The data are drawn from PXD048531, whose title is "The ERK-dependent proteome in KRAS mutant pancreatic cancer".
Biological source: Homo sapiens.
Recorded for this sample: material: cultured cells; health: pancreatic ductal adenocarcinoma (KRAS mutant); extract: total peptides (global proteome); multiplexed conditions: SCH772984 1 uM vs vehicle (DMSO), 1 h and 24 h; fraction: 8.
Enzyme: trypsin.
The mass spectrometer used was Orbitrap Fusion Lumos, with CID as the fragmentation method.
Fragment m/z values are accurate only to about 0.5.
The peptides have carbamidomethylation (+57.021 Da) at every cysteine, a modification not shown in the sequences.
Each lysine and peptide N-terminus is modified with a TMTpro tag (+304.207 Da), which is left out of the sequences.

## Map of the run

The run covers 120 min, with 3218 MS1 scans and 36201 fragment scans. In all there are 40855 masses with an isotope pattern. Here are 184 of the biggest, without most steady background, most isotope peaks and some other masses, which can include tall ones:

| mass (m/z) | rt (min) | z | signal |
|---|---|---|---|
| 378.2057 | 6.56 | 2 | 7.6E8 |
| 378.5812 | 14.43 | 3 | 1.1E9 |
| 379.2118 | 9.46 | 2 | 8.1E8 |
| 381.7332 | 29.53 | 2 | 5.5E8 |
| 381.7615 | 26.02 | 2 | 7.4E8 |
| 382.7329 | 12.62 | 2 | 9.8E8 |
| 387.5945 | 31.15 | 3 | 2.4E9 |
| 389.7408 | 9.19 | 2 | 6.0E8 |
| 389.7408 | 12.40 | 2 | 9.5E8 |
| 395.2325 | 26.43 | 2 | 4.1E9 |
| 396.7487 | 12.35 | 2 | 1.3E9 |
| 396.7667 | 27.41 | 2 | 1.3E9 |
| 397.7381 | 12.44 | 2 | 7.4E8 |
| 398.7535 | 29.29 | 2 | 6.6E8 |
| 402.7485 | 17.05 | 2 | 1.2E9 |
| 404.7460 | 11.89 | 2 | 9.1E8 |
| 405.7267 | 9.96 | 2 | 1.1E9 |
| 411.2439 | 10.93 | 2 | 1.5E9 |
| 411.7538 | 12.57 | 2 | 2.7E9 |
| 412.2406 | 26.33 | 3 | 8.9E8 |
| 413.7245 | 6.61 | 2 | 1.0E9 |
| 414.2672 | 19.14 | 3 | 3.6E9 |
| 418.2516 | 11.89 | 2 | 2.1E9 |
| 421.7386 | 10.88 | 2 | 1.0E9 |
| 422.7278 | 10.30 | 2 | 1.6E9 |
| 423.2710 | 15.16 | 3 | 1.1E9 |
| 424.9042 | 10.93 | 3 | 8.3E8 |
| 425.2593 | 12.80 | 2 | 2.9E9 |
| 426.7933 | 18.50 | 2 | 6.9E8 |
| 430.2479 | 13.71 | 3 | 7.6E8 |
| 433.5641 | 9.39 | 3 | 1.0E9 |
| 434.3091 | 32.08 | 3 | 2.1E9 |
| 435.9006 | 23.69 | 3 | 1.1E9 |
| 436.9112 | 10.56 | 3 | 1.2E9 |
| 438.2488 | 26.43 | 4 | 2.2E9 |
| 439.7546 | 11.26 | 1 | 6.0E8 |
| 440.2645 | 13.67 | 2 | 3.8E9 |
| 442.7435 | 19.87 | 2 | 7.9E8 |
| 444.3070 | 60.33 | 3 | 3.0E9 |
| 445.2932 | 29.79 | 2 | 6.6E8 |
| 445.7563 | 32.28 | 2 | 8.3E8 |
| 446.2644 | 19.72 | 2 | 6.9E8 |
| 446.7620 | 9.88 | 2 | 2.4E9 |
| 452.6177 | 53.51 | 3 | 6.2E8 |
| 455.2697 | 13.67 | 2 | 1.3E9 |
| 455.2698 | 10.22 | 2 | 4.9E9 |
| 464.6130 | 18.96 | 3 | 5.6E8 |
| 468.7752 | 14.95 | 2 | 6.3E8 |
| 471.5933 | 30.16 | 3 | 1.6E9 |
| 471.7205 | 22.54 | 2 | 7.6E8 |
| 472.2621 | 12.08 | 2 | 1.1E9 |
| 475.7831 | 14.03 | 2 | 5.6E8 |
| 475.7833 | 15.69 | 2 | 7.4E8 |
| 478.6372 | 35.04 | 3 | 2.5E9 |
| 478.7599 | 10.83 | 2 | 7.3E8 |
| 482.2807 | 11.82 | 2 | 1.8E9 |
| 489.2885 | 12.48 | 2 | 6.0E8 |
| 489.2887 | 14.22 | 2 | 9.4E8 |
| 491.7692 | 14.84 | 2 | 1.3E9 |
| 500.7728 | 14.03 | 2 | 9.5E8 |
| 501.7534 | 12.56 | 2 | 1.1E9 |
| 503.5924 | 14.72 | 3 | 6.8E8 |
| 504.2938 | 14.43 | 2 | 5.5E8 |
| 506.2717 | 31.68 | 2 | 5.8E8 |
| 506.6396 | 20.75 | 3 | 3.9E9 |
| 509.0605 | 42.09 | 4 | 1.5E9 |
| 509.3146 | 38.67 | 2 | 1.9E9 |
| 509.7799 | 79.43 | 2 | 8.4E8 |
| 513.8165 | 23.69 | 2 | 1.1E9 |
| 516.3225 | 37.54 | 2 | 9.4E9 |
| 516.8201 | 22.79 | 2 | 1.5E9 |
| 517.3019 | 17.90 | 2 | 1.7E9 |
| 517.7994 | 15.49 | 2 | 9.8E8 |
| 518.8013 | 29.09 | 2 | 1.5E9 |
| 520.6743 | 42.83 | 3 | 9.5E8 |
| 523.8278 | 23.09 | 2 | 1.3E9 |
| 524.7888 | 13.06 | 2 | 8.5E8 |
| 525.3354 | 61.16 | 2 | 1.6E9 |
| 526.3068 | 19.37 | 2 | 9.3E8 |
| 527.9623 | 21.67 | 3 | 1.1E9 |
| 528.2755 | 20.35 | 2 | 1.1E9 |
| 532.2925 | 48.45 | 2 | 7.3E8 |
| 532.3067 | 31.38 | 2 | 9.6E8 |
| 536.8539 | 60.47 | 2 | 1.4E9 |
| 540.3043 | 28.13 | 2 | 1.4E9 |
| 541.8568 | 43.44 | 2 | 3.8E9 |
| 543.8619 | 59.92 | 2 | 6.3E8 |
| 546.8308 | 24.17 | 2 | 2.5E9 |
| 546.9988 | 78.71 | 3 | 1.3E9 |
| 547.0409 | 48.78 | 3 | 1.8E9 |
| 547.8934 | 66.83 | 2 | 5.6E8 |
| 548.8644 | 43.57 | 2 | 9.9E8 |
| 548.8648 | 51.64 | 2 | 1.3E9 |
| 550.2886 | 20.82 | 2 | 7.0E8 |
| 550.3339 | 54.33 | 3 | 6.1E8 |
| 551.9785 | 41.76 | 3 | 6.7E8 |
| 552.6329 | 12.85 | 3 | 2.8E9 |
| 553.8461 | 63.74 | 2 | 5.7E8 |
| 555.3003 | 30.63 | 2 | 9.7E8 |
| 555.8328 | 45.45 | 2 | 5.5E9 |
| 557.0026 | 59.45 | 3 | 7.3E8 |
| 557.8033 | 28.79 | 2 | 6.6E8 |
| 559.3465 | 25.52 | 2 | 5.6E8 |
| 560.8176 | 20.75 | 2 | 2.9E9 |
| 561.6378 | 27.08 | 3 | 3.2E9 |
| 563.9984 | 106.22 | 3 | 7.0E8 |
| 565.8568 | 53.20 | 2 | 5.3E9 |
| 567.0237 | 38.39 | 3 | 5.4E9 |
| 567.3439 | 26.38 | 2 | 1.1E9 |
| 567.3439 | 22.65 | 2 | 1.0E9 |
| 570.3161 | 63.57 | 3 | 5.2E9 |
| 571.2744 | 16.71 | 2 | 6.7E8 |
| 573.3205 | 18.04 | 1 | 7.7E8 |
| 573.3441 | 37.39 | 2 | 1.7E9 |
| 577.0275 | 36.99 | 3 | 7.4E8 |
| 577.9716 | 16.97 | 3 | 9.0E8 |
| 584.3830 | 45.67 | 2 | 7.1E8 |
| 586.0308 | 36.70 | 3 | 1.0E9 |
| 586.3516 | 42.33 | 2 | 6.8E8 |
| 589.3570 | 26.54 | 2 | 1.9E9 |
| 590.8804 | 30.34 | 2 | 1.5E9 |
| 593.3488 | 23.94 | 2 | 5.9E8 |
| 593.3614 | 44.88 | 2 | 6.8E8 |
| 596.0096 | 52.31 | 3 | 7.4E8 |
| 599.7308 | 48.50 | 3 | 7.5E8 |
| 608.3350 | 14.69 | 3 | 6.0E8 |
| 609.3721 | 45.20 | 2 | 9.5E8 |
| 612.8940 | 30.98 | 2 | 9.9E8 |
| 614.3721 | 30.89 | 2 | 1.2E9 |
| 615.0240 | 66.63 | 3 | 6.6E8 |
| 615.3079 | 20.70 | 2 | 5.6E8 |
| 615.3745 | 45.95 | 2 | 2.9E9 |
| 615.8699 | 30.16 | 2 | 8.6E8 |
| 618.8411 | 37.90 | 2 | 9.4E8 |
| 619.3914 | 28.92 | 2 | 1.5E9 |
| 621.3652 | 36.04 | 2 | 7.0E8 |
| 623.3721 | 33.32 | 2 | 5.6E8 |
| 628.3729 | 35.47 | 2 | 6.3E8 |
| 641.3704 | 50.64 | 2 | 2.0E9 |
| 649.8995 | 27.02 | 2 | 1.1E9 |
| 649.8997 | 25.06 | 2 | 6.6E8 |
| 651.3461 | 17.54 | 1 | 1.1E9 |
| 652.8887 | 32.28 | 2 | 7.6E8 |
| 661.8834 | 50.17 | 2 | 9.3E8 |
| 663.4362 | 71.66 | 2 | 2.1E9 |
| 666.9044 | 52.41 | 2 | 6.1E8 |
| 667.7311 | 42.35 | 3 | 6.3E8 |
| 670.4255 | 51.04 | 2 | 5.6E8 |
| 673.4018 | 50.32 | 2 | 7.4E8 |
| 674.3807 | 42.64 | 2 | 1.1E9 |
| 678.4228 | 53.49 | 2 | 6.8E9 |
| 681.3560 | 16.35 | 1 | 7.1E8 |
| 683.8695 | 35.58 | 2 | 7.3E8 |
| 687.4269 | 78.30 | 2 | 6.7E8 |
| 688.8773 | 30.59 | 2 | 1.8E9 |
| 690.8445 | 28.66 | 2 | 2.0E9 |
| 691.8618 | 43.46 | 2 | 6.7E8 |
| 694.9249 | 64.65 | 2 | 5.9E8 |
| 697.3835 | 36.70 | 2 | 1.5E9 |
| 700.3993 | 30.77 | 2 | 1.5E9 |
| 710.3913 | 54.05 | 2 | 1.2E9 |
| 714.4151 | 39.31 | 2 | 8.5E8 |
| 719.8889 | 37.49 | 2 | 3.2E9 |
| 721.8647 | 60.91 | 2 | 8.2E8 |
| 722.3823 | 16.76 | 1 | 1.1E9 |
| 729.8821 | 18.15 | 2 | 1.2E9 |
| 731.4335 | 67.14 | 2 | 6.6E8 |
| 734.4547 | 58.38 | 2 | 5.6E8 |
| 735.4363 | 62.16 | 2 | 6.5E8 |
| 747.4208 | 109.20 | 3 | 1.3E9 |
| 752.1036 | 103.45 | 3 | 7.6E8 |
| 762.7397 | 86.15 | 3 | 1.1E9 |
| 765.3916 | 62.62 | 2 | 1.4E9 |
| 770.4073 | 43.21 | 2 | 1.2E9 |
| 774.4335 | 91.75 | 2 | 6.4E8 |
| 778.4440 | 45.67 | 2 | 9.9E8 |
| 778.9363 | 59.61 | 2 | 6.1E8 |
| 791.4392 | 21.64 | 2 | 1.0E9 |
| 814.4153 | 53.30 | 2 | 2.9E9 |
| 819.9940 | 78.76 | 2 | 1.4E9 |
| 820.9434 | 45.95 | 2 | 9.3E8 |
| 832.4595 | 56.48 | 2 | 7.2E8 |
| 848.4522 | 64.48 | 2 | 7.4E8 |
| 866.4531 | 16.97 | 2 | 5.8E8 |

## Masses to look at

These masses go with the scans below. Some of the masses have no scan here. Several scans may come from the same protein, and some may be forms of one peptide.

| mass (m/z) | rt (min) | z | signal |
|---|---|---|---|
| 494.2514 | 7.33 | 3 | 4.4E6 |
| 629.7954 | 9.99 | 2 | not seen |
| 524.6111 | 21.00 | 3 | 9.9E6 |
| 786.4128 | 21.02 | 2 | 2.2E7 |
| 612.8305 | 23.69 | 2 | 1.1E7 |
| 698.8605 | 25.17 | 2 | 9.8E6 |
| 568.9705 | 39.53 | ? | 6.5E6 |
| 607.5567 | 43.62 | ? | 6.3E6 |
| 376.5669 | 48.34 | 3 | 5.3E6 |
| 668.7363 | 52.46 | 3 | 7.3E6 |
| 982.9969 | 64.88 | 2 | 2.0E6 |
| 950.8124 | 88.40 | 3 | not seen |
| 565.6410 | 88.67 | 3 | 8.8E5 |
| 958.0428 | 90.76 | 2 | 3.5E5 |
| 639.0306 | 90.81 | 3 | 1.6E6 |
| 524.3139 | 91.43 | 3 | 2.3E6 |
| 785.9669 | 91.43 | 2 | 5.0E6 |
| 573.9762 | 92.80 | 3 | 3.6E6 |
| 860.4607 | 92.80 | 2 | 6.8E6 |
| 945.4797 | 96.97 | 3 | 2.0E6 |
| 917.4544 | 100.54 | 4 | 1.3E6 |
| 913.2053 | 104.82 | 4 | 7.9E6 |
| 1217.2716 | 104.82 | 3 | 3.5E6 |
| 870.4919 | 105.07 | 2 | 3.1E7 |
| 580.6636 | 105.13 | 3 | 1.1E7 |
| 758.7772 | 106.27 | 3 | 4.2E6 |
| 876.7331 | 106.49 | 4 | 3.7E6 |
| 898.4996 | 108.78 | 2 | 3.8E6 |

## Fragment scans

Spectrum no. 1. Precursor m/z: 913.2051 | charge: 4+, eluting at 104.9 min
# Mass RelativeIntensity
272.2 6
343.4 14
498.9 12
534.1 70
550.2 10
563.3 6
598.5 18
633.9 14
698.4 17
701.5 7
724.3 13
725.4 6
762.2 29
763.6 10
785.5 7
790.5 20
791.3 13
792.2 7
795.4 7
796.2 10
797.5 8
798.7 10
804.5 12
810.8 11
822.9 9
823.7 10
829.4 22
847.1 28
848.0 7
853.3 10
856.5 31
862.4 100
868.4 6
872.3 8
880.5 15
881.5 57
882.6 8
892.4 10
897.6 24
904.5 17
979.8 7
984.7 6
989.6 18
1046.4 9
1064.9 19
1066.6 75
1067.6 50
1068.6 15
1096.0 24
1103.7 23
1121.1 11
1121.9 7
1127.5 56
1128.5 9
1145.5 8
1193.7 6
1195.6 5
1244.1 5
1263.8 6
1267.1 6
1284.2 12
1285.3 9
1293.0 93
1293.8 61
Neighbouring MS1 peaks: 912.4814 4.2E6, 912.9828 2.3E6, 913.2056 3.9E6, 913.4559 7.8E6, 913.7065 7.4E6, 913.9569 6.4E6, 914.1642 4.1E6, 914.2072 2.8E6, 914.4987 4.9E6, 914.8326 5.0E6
Peak labels:
ion	m/z
y(2)	272.2
y(3)	343.4
y(10)²⁺	534.1
b(10)²⁺	598.5
y(6)	698.4
y(7)	797.5
b(15)²⁺	847.1
y(8)	868.4
b(16)²⁺	897.6
y(19)²⁺	979.8
b(18)-H2O²⁺	989.6
y(21)²⁺	1064.9
y(10)	1066.6
b(10)	1195.6
y(25)²⁺	1263.8
b(24)²⁺	1293.0
Peptide call: LAMDFGGAGAAQQGLTDSCQSGGVPTAVQNLAPR
How sure: 90%
Alternative assignments: none
Protein: Polyadenylate-binding protein 4 (PABPC4, Q13310)

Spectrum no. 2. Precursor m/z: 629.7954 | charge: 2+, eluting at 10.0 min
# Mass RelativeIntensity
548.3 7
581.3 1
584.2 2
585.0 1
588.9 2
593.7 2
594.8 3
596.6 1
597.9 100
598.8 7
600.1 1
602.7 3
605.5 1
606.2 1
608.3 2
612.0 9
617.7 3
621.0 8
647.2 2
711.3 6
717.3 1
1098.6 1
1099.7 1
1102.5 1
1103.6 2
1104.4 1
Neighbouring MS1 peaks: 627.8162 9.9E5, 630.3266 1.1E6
Peak labels:
ion	m/z
b(3)	548.3
precursor-H2O²⁺	621.0
y(6)	711.3
Peptide call: GADASM[Oxidation]ACR
How sure: 60%
Alternative assignments: something else (prob. 40%)
Protein: Integrator complex subunit 1 (INTS1, Q8N201), if the peptide is right

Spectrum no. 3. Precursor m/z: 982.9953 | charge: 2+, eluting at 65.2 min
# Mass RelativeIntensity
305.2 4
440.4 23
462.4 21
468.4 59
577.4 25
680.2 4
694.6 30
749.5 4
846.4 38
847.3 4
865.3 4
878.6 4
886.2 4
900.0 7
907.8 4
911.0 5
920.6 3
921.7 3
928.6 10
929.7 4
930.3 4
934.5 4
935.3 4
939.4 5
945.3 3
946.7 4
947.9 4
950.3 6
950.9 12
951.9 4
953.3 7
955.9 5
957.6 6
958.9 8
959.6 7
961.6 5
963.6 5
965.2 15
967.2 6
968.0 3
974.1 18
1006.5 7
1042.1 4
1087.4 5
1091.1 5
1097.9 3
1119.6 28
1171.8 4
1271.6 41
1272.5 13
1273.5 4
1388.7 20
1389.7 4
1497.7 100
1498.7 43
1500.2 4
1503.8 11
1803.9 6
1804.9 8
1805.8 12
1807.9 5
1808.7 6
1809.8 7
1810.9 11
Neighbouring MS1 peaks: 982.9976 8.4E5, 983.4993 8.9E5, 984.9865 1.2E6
Peak labels:
ion	m/z
a(1)	440.4
y(4)	462.4
b(1)	468.4
y(5)	577.4
b(3)	694.6
y(7)	749.5
y(8)	846.4
y(8) isotope	847.3
b(5)	878.6
y(9)	959.6
precursor-H2O²⁺	974.1
b(7)	1006.5
y(11)	1087.4
b(8)	1119.6
y(13)	1271.6
y(13) isotope	1272.5
b(11)	1388.7
b(11) isotope	1389.7
y(15)	1497.7
y(15) isotope	1498.7
b(12)	1503.8
Peptide call: YPEPSGALPGDDLSSR
How sure: 99%
Alternative assignments: none
Protein: Homeobox protein Hox-C13 (HOXC13, P31276)

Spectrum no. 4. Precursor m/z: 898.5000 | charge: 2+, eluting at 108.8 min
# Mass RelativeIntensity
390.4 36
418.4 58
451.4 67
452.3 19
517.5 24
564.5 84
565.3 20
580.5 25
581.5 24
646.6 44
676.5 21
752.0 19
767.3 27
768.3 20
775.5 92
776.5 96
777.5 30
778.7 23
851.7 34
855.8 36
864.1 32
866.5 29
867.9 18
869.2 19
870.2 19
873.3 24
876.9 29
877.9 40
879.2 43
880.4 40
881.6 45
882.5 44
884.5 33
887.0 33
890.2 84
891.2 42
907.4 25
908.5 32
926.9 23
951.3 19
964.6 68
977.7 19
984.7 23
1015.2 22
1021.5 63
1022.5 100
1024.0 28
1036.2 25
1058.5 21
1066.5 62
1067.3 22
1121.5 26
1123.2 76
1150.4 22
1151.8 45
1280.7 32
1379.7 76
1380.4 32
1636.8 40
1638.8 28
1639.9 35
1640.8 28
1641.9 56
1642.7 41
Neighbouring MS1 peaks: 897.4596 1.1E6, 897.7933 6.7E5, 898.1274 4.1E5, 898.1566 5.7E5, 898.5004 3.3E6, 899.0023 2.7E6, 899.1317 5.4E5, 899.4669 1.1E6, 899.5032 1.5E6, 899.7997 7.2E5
Peak labels:
ion	m/z
a(1)	390.4
b(1)	418.4
b(2)	517.5
b(3)	646.6
y(6)	676.5
y(7)	775.5
b(6)	1021.5
y(10)	1150.4
Peptide call: IVEMEDVGLLFAR
How sure: 99%
Alternative assignments: none
Protein: Neutral amino acid transporter B(0) (SLC1A5, Q15758)

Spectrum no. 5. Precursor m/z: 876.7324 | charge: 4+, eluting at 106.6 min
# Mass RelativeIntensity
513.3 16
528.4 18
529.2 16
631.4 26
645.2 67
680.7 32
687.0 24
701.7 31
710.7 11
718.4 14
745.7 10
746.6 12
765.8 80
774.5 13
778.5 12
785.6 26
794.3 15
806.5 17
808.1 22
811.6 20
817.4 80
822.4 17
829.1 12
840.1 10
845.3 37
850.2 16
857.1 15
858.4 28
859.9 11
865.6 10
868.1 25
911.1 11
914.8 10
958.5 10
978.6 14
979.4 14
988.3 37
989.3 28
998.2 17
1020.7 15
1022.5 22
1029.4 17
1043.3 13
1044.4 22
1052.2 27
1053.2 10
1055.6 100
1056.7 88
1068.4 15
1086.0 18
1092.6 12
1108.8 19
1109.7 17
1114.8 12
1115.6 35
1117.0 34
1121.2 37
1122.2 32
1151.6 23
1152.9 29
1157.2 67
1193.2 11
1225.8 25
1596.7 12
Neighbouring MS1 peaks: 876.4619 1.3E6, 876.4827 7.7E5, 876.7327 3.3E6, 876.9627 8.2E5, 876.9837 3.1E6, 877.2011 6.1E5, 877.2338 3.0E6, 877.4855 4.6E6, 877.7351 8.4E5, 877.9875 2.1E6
Peak labels:
ion	m/z
y(4)	513.3
b(2)-H2O or y(9)²⁺	528.4
b(8)²⁺	645.2
b(9)²⁺ or y(19)³⁺	701.7
b(4)	746.6
b(10)²⁺ or y(14)-H2O²⁺	765.8
y(6)	774.5
b(19)³⁺	817.4
y(7)	845.3
b(22)³⁺	911.1
y(8)	958.5
b(14)²⁺	978.6
y(18)²⁺	988.3
b(24)³⁺	998.2
b(6)	1022.5
y(19)-H2O²⁺	1043.3
y(19)²⁺	1052.2
y(9)	1055.6
b(16)²⁺	1086.0
y(20)²⁺	1108.8
b(17)²⁺	1121.2
b(7)	1151.6
Peptide call: LQSLFEEHLQGQLQTLAAHPIANFPLQR
How sure: 99%
Alternative assignments: none
Protein: Nucleolar protein 9 (NOP9, Q86U38)

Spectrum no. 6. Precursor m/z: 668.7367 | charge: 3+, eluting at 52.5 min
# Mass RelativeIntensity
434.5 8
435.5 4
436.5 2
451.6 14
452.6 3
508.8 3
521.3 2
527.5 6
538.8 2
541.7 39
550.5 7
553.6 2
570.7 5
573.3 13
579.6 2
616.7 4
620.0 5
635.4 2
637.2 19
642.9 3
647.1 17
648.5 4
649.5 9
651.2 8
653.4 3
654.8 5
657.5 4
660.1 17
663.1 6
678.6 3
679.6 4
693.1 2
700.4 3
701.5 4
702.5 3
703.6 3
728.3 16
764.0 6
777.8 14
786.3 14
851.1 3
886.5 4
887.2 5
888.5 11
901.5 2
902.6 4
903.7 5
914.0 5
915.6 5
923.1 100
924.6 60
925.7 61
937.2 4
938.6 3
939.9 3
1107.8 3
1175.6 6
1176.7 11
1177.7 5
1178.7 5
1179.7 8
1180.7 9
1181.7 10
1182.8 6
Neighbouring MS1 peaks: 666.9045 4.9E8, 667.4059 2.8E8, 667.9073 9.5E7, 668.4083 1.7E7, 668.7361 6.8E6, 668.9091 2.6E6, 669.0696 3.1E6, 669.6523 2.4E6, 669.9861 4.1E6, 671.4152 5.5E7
Peak labels:
ion	m/z
y(1)	451.6
y(1) isotope	452.6
b(2)	521.3
b(4)²⁺	541.7
y(2)	550.5
b(3)	649.5
y(6)²⁺	678.6
y(3)	679.6
b(7)²⁺	728.3
b(8)²⁺	777.8
y(8)²⁺	786.3
Peptide call: ESQKPFEVK
How sure: 99%
Alternative assignments: none
Protein: Isoform 2 of NADH dehydrogenase [ubiquinone] flavoprotein 3, mitochondrial (NDUFV3, P56181-2)

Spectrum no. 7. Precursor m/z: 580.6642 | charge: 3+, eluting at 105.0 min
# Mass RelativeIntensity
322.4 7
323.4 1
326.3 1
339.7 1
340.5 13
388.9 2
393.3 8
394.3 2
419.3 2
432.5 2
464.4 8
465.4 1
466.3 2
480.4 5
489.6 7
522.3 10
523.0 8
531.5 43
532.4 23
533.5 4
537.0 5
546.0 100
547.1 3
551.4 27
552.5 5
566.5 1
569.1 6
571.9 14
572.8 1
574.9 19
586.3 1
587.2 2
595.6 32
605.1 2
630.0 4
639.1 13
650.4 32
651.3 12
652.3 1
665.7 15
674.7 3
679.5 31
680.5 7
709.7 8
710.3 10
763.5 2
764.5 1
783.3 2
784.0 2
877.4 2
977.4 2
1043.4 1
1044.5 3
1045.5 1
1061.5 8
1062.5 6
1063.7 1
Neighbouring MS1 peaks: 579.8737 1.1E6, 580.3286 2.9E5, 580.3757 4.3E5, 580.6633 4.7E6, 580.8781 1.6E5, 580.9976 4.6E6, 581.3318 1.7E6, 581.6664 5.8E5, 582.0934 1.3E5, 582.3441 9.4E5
Peak labels:
ion	m/z
y(2)	322.4
b(3)²⁺	340.5
y(3)	393.3
y(3) isotope	394.3
y(4)	464.4
y(4) isotope	465.4
b(6)-H2O²⁺	480.4
b(6)²⁺	489.6
y(10)-H2O²⁺	522.3
y(10)²⁺	531.5
b(7)-H2O²⁺	537.0
b(7)²⁺	546.0
y(5)	551.4
y(5) isotope	552.5
precursor-H2O³⁺	574.9
b(8)²⁺	595.6
b(9)-H2O²⁺	630.0
b(9)²⁺	639.1
y(6)	650.4
y(6) isotope	651.3
b(10)-H2O²⁺	665.7
b(10)²⁺	674.7
b(3)	679.5
b(3) isotope	680.5
b(11)²⁺	710.3
y(7)	763.5
y(7) isotope	764.5
y(10)	1061.5
y(10) isotope	1062.5
Peptide call: NIFPSNLVSAAFR
How sure: 99%
Alternative assignments: none
Protein: Neutral amino acid transporter B(0) (SLC1A5, Q15758)

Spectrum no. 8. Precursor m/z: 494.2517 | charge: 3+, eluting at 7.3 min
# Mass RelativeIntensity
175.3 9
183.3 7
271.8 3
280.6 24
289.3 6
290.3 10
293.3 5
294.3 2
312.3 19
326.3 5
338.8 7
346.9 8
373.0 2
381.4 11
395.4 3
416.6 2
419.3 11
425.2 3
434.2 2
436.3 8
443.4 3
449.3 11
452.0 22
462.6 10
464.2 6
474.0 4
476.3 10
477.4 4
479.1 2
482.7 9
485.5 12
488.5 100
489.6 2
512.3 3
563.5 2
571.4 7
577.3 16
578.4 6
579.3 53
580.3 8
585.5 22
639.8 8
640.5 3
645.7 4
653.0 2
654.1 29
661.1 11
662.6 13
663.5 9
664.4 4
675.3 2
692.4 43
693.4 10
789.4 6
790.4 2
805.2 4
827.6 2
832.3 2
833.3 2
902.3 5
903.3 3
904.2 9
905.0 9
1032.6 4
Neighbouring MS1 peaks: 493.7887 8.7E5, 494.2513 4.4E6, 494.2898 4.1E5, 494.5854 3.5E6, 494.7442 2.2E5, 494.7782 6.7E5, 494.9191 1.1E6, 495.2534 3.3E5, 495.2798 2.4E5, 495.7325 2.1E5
Peak labels:
ion	m/z
y(1)	175.3
y(4)²⁺	289.3
b(2)²⁺	290.3
y(2)	312.3
y(5)²⁺	346.9
b(1)	419.3
y(3)	449.3
y(7)²⁺	452.0
precursor-H2O³⁺	488.5
y(4)	577.3
y(4) isotope	578.4
b(2)	579.3
b(2) isotope	580.3
b(7)²⁺	585.5
b(8)²⁺	654.1
y(5)	692.4
y(5) isotope	693.4
b(6)	1032.6
Peptide call: NCPIDQHHR
How sure: 99%
Alternative assignments: none
Protein: COUP transcription factor 2 (NR2F2, P24468) (or a close relative)

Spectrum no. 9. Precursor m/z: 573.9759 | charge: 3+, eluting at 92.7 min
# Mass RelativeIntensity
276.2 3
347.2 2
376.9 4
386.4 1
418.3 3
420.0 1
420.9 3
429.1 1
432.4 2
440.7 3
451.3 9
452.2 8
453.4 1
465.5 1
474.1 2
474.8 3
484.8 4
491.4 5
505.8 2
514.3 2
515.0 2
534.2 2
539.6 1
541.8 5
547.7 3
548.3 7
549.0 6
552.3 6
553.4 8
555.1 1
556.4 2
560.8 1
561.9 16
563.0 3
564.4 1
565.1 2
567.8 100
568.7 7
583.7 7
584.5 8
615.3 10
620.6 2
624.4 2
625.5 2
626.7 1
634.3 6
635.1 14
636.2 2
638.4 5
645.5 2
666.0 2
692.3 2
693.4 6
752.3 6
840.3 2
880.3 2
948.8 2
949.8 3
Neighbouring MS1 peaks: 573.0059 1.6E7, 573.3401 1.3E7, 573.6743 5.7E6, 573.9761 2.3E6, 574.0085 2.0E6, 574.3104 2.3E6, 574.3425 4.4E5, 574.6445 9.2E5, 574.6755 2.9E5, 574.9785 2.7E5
Peak labels:
ion	m/z
y(2)	276.2
y(6)²⁺	376.9
b(1)	418.3
y(7)²⁺	440.7
b(5)²⁺	484.8
y(4)	491.4
y(8)²⁺	514.3
precursor-H2O³⁺	567.8
b(7)²⁺	615.3
y(5)	638.4
b(3)	693.4
y(6)	752.3
Peptide call: IFQFQNFTNTR
How sure: 99%
Alternative assignments: none
Protein: Pre-rRNA-processing protein TSR1 homolog (TSR1, Q2NL82)

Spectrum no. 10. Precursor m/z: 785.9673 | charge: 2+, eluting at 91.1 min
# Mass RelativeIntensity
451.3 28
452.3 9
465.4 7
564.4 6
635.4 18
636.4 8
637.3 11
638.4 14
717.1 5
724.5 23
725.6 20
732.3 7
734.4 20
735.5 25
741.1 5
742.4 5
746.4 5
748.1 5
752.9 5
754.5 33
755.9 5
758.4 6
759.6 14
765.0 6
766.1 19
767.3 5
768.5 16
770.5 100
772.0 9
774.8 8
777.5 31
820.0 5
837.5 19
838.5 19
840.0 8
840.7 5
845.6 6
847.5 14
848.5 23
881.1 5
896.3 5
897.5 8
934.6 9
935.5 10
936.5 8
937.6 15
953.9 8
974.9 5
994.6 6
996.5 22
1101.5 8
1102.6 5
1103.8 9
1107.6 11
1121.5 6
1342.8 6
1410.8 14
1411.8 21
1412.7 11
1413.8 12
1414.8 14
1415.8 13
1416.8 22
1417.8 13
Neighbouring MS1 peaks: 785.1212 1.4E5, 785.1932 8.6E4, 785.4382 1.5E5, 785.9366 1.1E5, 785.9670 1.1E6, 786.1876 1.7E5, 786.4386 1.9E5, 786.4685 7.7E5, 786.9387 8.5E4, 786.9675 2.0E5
Peak labels:
ion	m/z
y(1)	451.3
y(1) isotope	452.3
b(1)	465.4
b(3)	635.4
b(3) isotope	636.4
y(2)	637.3
y(3)	724.5
b(4)	734.4
y(4)	837.5
b(5)	847.5
b(6)	934.6
Peptide call: CGLVLSWK
How sure: 99%
Alternative assignments: none
Protein: RNA-binding protein 25 (RBM25, P49756)

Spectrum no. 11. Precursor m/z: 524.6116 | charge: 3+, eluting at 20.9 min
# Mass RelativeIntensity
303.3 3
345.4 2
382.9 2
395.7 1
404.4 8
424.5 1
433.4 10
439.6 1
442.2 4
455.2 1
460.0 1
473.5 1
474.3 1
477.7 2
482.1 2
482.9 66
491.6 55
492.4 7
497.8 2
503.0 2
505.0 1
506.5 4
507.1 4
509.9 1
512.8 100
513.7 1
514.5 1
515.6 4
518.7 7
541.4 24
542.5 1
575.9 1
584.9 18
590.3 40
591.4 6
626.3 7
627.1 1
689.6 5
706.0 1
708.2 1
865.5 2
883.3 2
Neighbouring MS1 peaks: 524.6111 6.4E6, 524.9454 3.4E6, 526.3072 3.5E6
Peak labels:
ion	m/z
y(2)	303.3
y(6)²⁺	345.4
y(3)	404.4
b(6)-H2O²⁺	433.4
y(9)²⁺	482.9
y(4) or b(7)²⁺	491.6
b(8)²⁺	541.4
b(9)²⁺	584.9
y(5)	590.3
y(5) isotope	591.4
y(6)	689.6
Peptide call: DTSSSTVVSTQR
How sure: 99%
Alternative assignments: none
Protein: Cytotoxic granule associated RNA binding protein TIA1 (TIA1, P31483)

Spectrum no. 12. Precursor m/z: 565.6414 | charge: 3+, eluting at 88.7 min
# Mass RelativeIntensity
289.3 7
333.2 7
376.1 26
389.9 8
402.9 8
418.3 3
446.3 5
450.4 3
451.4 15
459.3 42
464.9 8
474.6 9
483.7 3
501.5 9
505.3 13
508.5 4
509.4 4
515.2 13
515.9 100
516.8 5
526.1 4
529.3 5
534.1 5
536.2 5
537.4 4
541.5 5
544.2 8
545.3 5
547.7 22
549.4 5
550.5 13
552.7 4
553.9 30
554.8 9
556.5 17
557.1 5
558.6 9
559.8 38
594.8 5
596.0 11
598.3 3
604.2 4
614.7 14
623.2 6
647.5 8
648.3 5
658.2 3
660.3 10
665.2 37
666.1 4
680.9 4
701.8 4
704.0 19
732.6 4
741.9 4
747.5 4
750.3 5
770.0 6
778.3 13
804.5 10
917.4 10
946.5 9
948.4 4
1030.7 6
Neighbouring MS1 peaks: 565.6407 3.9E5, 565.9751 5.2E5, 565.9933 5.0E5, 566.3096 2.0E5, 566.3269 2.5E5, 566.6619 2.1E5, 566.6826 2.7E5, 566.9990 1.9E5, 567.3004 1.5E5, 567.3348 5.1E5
Peak labels:
ion	m/z
y(2)	289.3
y(3)	376.1
y(6)²⁺	389.9
b(1)	418.3
y(7)²⁺	446.3
b(6)²⁺	459.3
y(8)²⁺	474.6
y(4) or a(2)	505.3
b(2)-H2O	515.2
b(7)²⁺	515.9
precursor-H2O³⁺	559.8
b(8)²⁺	596.0
b(9)²⁺	660.3
y(5)	665.2
y(5) isotope	666.1
b(10)²⁺	704.0
b(4)	747.5
y(6)	778.3
b(5)	804.5
b(6)	917.4
y(8)	948.4
b(7)	1030.7
Peptide call: IDTLGLLCESNR
How sure: 99%
Alternative assignments: none
Protein: tRNA (32-2'-O)-methyltransferase regulator THADA (THADA, Q6YHU6)

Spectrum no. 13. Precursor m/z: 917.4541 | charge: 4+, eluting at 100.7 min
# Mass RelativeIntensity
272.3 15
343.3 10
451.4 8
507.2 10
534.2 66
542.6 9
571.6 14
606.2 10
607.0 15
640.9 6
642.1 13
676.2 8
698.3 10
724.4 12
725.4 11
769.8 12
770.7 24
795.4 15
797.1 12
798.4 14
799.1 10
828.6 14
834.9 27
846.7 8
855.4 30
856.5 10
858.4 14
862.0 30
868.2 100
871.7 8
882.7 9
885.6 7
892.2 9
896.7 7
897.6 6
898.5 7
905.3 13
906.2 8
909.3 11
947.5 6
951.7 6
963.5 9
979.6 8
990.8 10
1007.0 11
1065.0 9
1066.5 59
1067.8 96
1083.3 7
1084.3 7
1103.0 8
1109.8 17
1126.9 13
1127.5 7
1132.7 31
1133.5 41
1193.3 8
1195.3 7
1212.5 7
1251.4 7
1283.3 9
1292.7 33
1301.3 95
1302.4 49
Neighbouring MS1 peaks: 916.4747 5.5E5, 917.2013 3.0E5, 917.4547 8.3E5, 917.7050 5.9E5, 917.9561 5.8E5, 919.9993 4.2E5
Peak labels:
ion	m/z
y(2)	272.3
y(3)	343.3
y(10)²⁺	534.2
y(6)	698.3
y(7)	797.1
y(8)	868.2
y(17)²⁺	871.7
b(5)	898.5
b(17)²⁺	963.5
y(19)²⁺	979.6
y(21)²⁺	1065.0
y(10)	1066.5
b(8)	1083.3
b(23)²⁺	1251.4
Peptide call: LAM[Oxidation]DFGGAGAAQQGLTDSCQSGGVPTAVQNLAPR via the M+1 peak
How sure: 60%
Alternative assignments: LAM[Oxidation]DFGGAGAAQQGLTDSCQ[Deamidated]SGGVPTAVQNLAPR (prob. 5%); LAM[Oxidation]DFGGAGAAQQGLTDSCQSGGVPTAVQN[Deamidated]LAPR (prob. 5%); something else (prob. 30%)
Protein: Polyadenylate-binding protein 4 (PABPC4, Q13310), if the peptide is right

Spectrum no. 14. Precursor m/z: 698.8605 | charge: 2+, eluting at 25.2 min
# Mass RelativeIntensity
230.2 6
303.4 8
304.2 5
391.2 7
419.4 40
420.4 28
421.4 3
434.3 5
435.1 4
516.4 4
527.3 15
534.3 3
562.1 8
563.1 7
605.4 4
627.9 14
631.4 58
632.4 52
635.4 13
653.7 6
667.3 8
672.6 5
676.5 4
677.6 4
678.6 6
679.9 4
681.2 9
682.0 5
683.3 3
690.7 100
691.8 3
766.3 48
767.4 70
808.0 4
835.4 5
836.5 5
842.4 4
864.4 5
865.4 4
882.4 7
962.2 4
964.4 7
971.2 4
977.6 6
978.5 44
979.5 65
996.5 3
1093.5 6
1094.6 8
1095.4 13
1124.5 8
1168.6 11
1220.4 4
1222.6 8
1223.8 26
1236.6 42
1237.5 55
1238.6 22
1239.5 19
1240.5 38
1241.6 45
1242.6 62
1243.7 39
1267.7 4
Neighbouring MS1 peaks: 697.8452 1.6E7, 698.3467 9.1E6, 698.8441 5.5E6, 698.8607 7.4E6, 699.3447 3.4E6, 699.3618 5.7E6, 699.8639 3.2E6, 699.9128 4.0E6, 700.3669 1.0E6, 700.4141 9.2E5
Peak labels:
ion	m/z
a(1)	391.2
b(1)	419.4
b(3)	631.4
y(7)	766.3
b(6)-H2O	977.6
y(9)	978.5
b(9)	1222.6
Peptide call: NPDSYNGAVR
How sure: 90%
Alternative assignments: none
Protein: NudC domain-containing protein 3 (NUDCD3, Q8IVD9)

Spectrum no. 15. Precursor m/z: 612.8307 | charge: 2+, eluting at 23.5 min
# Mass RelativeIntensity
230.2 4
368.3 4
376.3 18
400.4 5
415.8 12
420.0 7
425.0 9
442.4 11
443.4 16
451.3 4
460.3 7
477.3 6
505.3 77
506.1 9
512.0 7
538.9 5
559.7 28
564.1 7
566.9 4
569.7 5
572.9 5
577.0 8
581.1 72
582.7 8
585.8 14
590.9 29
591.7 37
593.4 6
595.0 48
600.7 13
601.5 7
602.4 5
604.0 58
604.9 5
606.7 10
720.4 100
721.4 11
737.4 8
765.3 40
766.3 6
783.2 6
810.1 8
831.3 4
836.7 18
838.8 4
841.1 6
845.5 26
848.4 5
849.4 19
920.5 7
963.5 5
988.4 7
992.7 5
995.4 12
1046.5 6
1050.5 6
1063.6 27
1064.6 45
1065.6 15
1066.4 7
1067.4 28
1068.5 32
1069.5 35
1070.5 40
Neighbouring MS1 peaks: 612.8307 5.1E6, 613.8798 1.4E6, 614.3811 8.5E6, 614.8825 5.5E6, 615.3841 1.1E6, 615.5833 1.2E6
Peak labels:
ion	m/z
b(1)	376.3
y(4)	460.3
a(2)	477.3
b(2)	505.3
b(2) isotope	506.1
precursor-H2O²⁺	604.0
y(6)	720.4
y(6) isotope	721.4
a(4)	737.4
b(4)	765.3
b(4) isotope	766.3
y(7)-H2O	831.3
y(7)	849.4
b(6)	963.5
b(7)	1050.5
Peptide call: AEPYPTSR
How sure: 99%
Alternative assignments: none
Protein: COUP transcription factor 2 (NR2F2, P24468) (or a close relative)

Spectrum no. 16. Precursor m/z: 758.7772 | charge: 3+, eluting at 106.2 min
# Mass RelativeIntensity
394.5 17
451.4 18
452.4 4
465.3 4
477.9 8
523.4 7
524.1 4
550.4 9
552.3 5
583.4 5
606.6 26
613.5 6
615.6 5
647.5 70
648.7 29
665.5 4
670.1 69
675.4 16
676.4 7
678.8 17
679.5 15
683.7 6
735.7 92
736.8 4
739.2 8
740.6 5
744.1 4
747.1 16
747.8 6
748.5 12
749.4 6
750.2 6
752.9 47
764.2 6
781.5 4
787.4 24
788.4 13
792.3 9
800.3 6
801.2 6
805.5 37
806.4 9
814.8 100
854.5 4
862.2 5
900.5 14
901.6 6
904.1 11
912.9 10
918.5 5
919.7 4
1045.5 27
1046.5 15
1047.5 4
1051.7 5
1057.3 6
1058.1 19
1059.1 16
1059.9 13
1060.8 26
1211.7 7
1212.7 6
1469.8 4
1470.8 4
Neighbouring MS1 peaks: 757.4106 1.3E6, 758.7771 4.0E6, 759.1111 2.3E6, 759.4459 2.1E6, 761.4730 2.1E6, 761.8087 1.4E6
Peak labels:
ion	m/z
y(1)	451.4
y(1) isotope	452.4
b(1)	465.3
y(2)	550.4
y(9)-H2O²⁺	606.6
b(8)-H2O²⁺	613.5
y(9)²⁺	615.6
y(3)	647.5
y(3) isotope	648.7
b(9)-H2O²⁺	670.1
b(3)	675.4
b(3) isotope	676.4
b(9)²⁺	678.8
b(10)²⁺	735.7
y(4)	748.5
y(4) isotope	749.4
precursor-H2O³⁺	752.9
y(5)-H2O	787.4
y(5)-H2O isotope	788.4
y(5)	805.5
y(5) isotope	806.4
b(12)²⁺	814.8
y(6)-H2O	900.5
b(14)²⁺	912.9
b(6)	1045.5
b(6) isotope	1046.5
y(9)-H2O	1211.7
y(9)-H2O isotope	1212.7
b(10)	1469.8
b(10) isotope	1470.8
Peptide call: CPLPCIPTLIGTPVK
How sure: 99%
Alternative assignments: none
Protein: Rac GTPase-activating protein 1 (RACGAP1, Q9H0H5)

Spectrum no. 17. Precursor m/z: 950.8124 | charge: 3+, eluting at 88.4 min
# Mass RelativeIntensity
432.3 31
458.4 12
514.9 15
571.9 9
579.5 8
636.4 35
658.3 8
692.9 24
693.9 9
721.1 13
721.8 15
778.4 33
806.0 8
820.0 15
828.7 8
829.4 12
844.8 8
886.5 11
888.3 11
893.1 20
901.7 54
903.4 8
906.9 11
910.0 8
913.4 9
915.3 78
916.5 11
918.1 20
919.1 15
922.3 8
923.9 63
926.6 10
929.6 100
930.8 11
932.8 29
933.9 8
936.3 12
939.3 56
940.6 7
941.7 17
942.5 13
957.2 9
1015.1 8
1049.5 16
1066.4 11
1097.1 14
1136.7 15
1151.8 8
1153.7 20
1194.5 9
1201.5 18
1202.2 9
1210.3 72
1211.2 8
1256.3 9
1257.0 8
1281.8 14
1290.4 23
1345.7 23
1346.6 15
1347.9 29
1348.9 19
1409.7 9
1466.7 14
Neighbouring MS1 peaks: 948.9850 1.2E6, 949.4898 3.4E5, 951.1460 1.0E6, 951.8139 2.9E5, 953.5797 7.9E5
Peak labels:
ion	m/z
y(3)	432.3
b(6)²⁺	458.4
b(7)²⁺	514.9
b(8)²⁺	571.9
b(9)²⁺	636.4
y(5)	658.3
b(10)²⁺	692.9
b(11)²⁺	721.8
b(5) or b(12)²⁺	778.4
b(13)-H2O²⁺	820.0
b(13)²⁺	829.4
b(14)²⁺	893.1
b(6)	915.3
y(8)	1066.4
b(17)²⁺	1097.1
b(18)²⁺	1153.7
y(9)	1194.5
b(19)²⁺	1210.3
b(20)²⁺	1290.4
y(11)	1409.7
y(12)	1466.7
Peptide call: DTGTVHLNELGNTQNFM[Oxidation]LLCPR
How sure: 99%
Alternative assignments: none
Protein: Pre-rRNA-processing protein TSR1 homolog (TSR1, Q2NL82)

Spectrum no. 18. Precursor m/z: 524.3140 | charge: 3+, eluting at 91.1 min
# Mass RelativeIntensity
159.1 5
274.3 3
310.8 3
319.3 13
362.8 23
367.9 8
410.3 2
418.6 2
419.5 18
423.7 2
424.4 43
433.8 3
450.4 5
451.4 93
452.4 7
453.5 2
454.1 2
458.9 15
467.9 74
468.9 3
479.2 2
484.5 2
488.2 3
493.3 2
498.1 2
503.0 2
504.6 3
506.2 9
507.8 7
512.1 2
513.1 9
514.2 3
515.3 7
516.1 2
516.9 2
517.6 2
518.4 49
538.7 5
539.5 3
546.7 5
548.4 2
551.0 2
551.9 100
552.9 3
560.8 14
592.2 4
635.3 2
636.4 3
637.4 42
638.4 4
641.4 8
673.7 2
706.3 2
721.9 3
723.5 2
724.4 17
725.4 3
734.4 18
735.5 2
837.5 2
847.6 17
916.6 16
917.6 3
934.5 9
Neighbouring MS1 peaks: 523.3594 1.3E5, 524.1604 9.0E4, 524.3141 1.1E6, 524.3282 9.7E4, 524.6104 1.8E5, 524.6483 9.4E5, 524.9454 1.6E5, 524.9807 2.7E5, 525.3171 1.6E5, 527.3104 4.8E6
The same neutral mass as scan 10, at another charge and at about the same time. The peaks in common include scan 10's b(3), b(4), b(5), b(6), y(1), y(2), y(3) and y(4).
Peak labels:
ion	m/z
imm(W)	159.1
y(2)²⁺	319.3
y(3)²⁺	362.8
b(4)²⁺	367.9
y(4)²⁺	419.5
b(5)²⁺	424.4
y(1)	451.4
y(1) isotope	452.4
b(6)-H2O²⁺	458.9
b(6)²⁺	467.9
precursor-H2O³⁺	518.4
b(7)-H2O²⁺	551.9
b(7)²⁺	560.8
b(3)	635.3
y(2)	637.4
y(2) isotope	638.4
y(3)	724.4
y(3) isotope	725.4
b(4)	734.4
b(4) isotope	735.5
y(4)	837.5
b(5)	847.6
b(6)-H2O	916.6
b(6)-H2O isotope	917.6
b(6)	934.5
Peptide call: CGLVLSWK
How sure: 99%
Alternative assignments: none
Protein: RNA-binding protein 25 (RBM25, P49756)

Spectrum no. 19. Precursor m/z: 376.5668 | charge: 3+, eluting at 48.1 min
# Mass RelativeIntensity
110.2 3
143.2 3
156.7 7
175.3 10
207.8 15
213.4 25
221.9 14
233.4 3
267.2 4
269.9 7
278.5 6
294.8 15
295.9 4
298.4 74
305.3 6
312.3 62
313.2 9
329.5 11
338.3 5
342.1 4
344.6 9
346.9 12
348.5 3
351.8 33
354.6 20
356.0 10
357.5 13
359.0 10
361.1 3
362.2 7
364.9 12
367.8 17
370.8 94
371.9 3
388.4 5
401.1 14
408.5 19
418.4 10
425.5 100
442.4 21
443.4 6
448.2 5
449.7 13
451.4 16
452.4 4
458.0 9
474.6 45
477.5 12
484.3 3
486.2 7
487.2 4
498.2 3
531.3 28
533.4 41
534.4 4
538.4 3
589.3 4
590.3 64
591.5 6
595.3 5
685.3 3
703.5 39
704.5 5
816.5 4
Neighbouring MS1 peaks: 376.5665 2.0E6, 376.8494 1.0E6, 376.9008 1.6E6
Peak labels:
ion	m/z
imm(H)	110.2
y(1)	175.3
y(3)²⁺	213.4
y(4)²⁺	269.9
y(5)²⁺	298.4
y(2)	312.3
y(6)-H2O²⁺	346.9
y(6)²⁺	356.0
precursor-H2O³⁺	370.8
b(1)	418.4
y(3)	425.5
b(6)²⁺	477.5
b(2)	533.4
b(2) isotope	534.4
y(4)	538.4
b(3)	590.3
b(3) isotope	591.5
y(5)	595.3
b(4)	703.5
b(4) isotope	704.5
b(5)	816.5
Peptide call: LDGLIHR
How sure: 99%
Alternative assignments: none
Protein: Integrator complex subunit 1 (INTS1, Q8N201)

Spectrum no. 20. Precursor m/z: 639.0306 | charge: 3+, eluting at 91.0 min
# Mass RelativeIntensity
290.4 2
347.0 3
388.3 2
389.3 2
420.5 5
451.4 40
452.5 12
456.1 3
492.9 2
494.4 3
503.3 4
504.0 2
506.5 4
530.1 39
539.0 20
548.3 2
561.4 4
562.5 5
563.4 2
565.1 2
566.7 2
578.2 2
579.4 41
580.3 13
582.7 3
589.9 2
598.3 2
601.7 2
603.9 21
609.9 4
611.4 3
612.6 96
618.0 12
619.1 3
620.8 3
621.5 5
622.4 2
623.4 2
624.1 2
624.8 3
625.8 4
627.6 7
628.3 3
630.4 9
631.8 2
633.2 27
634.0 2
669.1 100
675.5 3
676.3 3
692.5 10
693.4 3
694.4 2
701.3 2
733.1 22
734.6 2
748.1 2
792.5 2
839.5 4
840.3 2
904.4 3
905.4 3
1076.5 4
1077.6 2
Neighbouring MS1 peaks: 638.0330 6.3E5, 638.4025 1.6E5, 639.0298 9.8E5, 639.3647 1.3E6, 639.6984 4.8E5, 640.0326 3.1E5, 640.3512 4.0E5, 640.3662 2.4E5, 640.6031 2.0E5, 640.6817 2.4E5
Peak labels:
ion	m/z
y(1)	451.4
y(1) isotope	452.5
b(7)²⁺	503.3
y(6)²⁺	506.5
b(8)-H2O²⁺	530.1
b(8)²⁺	539.0
y(2)-H2O	561.4
y(2)	579.4
y(2) isotope	580.3
b(9)²⁺	612.6
precursor-H2O³⁺	633.2
b(10)²⁺	669.1
y(3)	692.5
y(3) isotope	693.4
b(11)²⁺	733.1
y(4)	839.5
y(4) isotope	840.3
b(6)	904.4
b(8)	1076.5
b(8) isotope	1077.6
Peptide call: DGQEGITAFLQK
How sure: 99%
Alternative assignments: none
Protein: Enoyl-CoA hydratase domain-containing protein 3, mitochondrial (ECHDC3, Q96DC8)

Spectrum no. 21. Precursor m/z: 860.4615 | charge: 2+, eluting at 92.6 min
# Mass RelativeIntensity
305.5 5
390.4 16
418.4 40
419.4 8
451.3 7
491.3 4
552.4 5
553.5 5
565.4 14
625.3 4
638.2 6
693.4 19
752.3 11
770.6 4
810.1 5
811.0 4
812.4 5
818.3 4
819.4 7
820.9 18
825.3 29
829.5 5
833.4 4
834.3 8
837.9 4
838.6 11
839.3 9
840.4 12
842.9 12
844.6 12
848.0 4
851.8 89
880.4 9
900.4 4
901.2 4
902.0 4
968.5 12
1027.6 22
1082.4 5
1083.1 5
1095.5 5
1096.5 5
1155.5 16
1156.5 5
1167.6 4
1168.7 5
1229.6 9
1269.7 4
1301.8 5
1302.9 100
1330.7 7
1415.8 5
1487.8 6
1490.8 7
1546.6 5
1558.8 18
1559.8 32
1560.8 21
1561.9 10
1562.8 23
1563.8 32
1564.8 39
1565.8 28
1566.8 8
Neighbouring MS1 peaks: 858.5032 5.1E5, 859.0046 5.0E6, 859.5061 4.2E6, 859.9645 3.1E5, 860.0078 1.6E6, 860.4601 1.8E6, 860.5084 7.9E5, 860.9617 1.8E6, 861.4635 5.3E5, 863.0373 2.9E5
The same neutral mass as scan 9, in a different charge state and at about the same time. The peaks in common include that scan's b(1), b(3), y(4), y(5) and y(6).
Peak labels:
ion	m/z
a(1) or y(3)	390.4
b(1)	418.4
b(1) isotope	419.4
y(4)	491.3
b(2)	565.4
y(5)	638.2
b(3)	693.4
y(6)	752.3
a(4)	812.4
b(4)	840.4
precursor-H2O²⁺	851.8
y(7)	880.4
b(5)	968.5
y(8)	1027.6
b(6)	1082.4
y(9)	1155.5
y(9) isotope	1156.5
b(7)	1229.6
y(10)	1302.9
b(8)	1330.7
Peptide call: IFQFQNFTNTR
How sure: 99%
Alternative assignments: none
Protein: Pre-rRNA-processing protein TSR1 homolog (TSR1, Q2NL82)

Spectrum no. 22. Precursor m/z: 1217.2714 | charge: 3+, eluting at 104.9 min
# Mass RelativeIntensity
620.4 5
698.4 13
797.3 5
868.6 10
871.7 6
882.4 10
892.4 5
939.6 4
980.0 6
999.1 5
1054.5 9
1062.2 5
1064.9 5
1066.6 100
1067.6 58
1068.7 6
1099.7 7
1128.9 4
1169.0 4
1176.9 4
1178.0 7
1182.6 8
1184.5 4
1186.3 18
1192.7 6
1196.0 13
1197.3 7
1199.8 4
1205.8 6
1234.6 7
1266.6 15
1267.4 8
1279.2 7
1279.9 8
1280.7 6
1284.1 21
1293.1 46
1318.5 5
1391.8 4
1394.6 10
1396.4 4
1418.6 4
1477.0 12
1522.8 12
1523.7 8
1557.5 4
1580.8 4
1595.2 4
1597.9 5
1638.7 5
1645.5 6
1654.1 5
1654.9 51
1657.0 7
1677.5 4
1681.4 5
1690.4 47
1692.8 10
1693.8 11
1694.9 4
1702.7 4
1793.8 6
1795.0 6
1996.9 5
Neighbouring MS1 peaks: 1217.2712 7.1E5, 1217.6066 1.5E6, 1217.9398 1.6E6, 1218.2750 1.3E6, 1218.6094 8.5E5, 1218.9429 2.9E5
The same neutral mass as scan 1, in a different charge state and at about the same time. Shared peaks include scan 1's y(6), y(7), y(8), y(10) and y(21)²⁺.
Peak labels:
ion	m/z
b(3)	620.4
y(6)	698.4
y(7)	797.3
y(8)	868.6
y(17)²⁺	871.7
b(5)	882.4
b(6)	939.6
y(21)²⁺	1064.9
y(10)	1066.6
y(22)²⁺	1128.9
b(21)²⁺	1186.3
y(23)²⁺	1192.7
b(11)	1266.6
b(11) isotope	1267.4
y(13)	1279.9
y(13) isotope	1280.7
b(26)²⁺	1391.8
b(12)	1394.6
b(28)²⁺	1477.0
b(13)	1522.8
b(13) isotope	1523.7
b(30)²⁺	1597.9
b(31)-H2O²⁺	1645.5
y(16)	1654.9
b(15)	1692.8
b(15) isotope	1693.8
b(16)	1793.8
b(16) isotope	1795.0
Peptide call: LAMDFGGAGAAQQGLTDSCQSGGVPTAVQNLAPR
How sure: 99%
Alternative assignments: none
Protein: Polyadenylate-binding protein 4 (PABPC4, Q13310)

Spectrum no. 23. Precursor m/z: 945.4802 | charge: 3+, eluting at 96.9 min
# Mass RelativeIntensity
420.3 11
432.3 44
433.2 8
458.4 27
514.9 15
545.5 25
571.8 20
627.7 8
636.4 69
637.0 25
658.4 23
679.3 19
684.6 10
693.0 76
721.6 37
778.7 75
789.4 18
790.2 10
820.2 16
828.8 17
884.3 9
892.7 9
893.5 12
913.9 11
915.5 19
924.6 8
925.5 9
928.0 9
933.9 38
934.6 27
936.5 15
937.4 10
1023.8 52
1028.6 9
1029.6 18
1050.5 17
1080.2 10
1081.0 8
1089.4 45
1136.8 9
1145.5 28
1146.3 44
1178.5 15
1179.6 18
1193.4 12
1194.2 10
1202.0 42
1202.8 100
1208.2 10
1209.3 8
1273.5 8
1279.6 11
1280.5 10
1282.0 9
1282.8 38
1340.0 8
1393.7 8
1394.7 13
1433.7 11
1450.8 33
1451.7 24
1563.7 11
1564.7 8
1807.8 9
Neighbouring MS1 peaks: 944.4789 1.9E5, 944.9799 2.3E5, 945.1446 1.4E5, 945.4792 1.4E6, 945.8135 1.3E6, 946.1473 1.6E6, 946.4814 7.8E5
Relative to scan 17, the neutral mass is about 16.00 Da lighter. The peaks in common include that scan's b(6)²⁺, b(7)²⁺, b(8)²⁺, b(9)²⁺, b(10)²⁺, b(11)²⁺, y(3) and y(5). Shifted by that mass, divided by the ion's charge: that scan's b(17)²⁺ to 1089.4, b(18)²⁺ to 1145.5, b(19)²⁺ to 1202.0, y(8) to 1050.5, y(9) to 1178.5.
Peak labels:
ion	m/z
b(1)	420.3
y(3)	432.3
y(3) isotope	433.2
b(6)²⁺	458.4
b(7)²⁺	514.9
y(4)	545.5
b(8)²⁺	571.8
b(9)²⁺	636.4
y(5)	658.4
b(4)	679.3
b(10)²⁺	693.0
b(11)²⁺	721.6
b(12)²⁺	778.7
y(6)	789.4
b(13)²⁺	828.8
b(6)	915.5
y(7)	936.5
y(7) isotope	937.4
b(16)²⁺	1023.8
b(7)	1028.6
y(8)	1050.5
b(17)-H2O²⁺	1080.2
b(17)²⁺	1089.4
b(18)-H2O²⁺	1136.8
b(18)²⁺	1145.5
y(9)	1178.5
b(19)-H2O²⁺	1193.4
b(19)²⁺	1202.0
y(21)²⁺	1208.2
y(10)	1279.6
y(10) isotope	1280.5
y(11)	1393.7
y(12)-NH3	1433.7
y(12)	1450.8
y(12) isotope	1451.7
y(13)	1563.7
y(13) isotope	1564.7
Peptide call: DTGTVHLNELGNTQNFMLLCPR
How sure: 99%
Alternative assignments: none
Protein: Pre-rRNA-processing protein TSR1 homolog (TSR1, Q2NL82)

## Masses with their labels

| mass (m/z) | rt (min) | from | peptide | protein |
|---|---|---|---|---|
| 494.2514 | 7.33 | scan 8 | NCPIDQHHR | NR2F2 (or a close relative) |
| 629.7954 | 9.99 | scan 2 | GADASM[Oxidation]ACR (uncertain) | INTS1, if the peptide is right |
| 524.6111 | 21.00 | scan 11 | DTSSSTVVSTQR | TIA1 |
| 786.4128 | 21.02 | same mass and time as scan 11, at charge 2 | DTSSSTVVSTQR | TIA1 |
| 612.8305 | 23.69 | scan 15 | AEPYPTSR | NR2F2 (or a close relative) |
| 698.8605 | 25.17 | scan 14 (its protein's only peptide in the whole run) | NPDSYNGAVR | NUDCD3 (rests on one peptide) |
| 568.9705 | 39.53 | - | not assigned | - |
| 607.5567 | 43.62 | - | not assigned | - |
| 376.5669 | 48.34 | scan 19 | LDGLIHR | INTS1 |
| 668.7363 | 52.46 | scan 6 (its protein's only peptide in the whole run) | ESQKPFEVK | NDUFV3 (rests on one peptide) |
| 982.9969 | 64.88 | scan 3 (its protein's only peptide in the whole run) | YPEPSGALPGDDLSSR | HOXC13 (rests on one peptide) |
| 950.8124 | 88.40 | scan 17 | DTGTVHLNELGNTQNFM[Oxidation]LLCPR | TSR1 |
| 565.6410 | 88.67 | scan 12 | IDTLGLLCESNR | THADA |
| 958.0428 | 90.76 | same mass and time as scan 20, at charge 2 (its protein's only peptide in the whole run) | DGQEGITAFLQK | ECHDC3 (rests on one peptide) |
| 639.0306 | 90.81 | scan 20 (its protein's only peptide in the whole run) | DGQEGITAFLQK | ECHDC3 (rests on one peptide) |
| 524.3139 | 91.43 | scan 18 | CGLVLSWK | RBM25 |
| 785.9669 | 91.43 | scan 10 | CGLVLSWK | RBM25 |
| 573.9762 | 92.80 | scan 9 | IFQFQNFTNTR | TSR1 |
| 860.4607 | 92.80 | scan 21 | IFQFQNFTNTR | TSR1 |
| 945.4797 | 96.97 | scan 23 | DTGTVHLNELGNTQNFMLLCPR | TSR1 |
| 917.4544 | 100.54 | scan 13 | LAM[Oxidation]DFGGAGAAQQGLTDSCQSGGVPTAVQNLAPR via the M+1 peak (uncertain) | PABPC4, if the peptide is right |
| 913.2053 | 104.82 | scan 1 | LAMDFGGAGAAQQGLTDSCQSGGVPTAVQNLAPR | PABPC4 |
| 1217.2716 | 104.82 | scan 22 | LAMDFGGAGAAQQGLTDSCQSGGVPTAVQNLAPR | PABPC4 |
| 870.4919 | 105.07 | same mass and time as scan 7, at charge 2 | NIFPSNLVSAAFR | SLC1A5 |
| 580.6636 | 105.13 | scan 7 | NIFPSNLVSAAFR | SLC1A5 |
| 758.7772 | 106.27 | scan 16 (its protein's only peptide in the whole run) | CPLPCIPTLIGTPVK | RACGAP1 (rests on one peptide) |
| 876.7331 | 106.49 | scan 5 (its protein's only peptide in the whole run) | LQSLFEEHLQGQLQTLAAHPIANFPLQR | NOP9 (rests on one peptide) |
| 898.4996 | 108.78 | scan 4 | IVEMEDVGLLFAR | SLC1A5 |

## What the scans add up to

- Scans 4 and 7: 2 peptides of Neutral amino acid transporter B(0) (SLC1A5, Q15758). These scans cover residues 190-202 and 289-301 of its 541 residues.
- Scans 8 and 15: 2 peptides of COUP transcription factor 2 (NR2F2, P24468). These scans cover residues 120-128 and 188-195 of its 414 residues. Each could also come from a close relative.
- Scans 9, 17, 21 and 23: 2 peptides of Pre-rRNA-processing protein TSR1 homolog (TSR1, Q2NL82). These scans cover residues 107-128 and 527-537 of its 804 residues.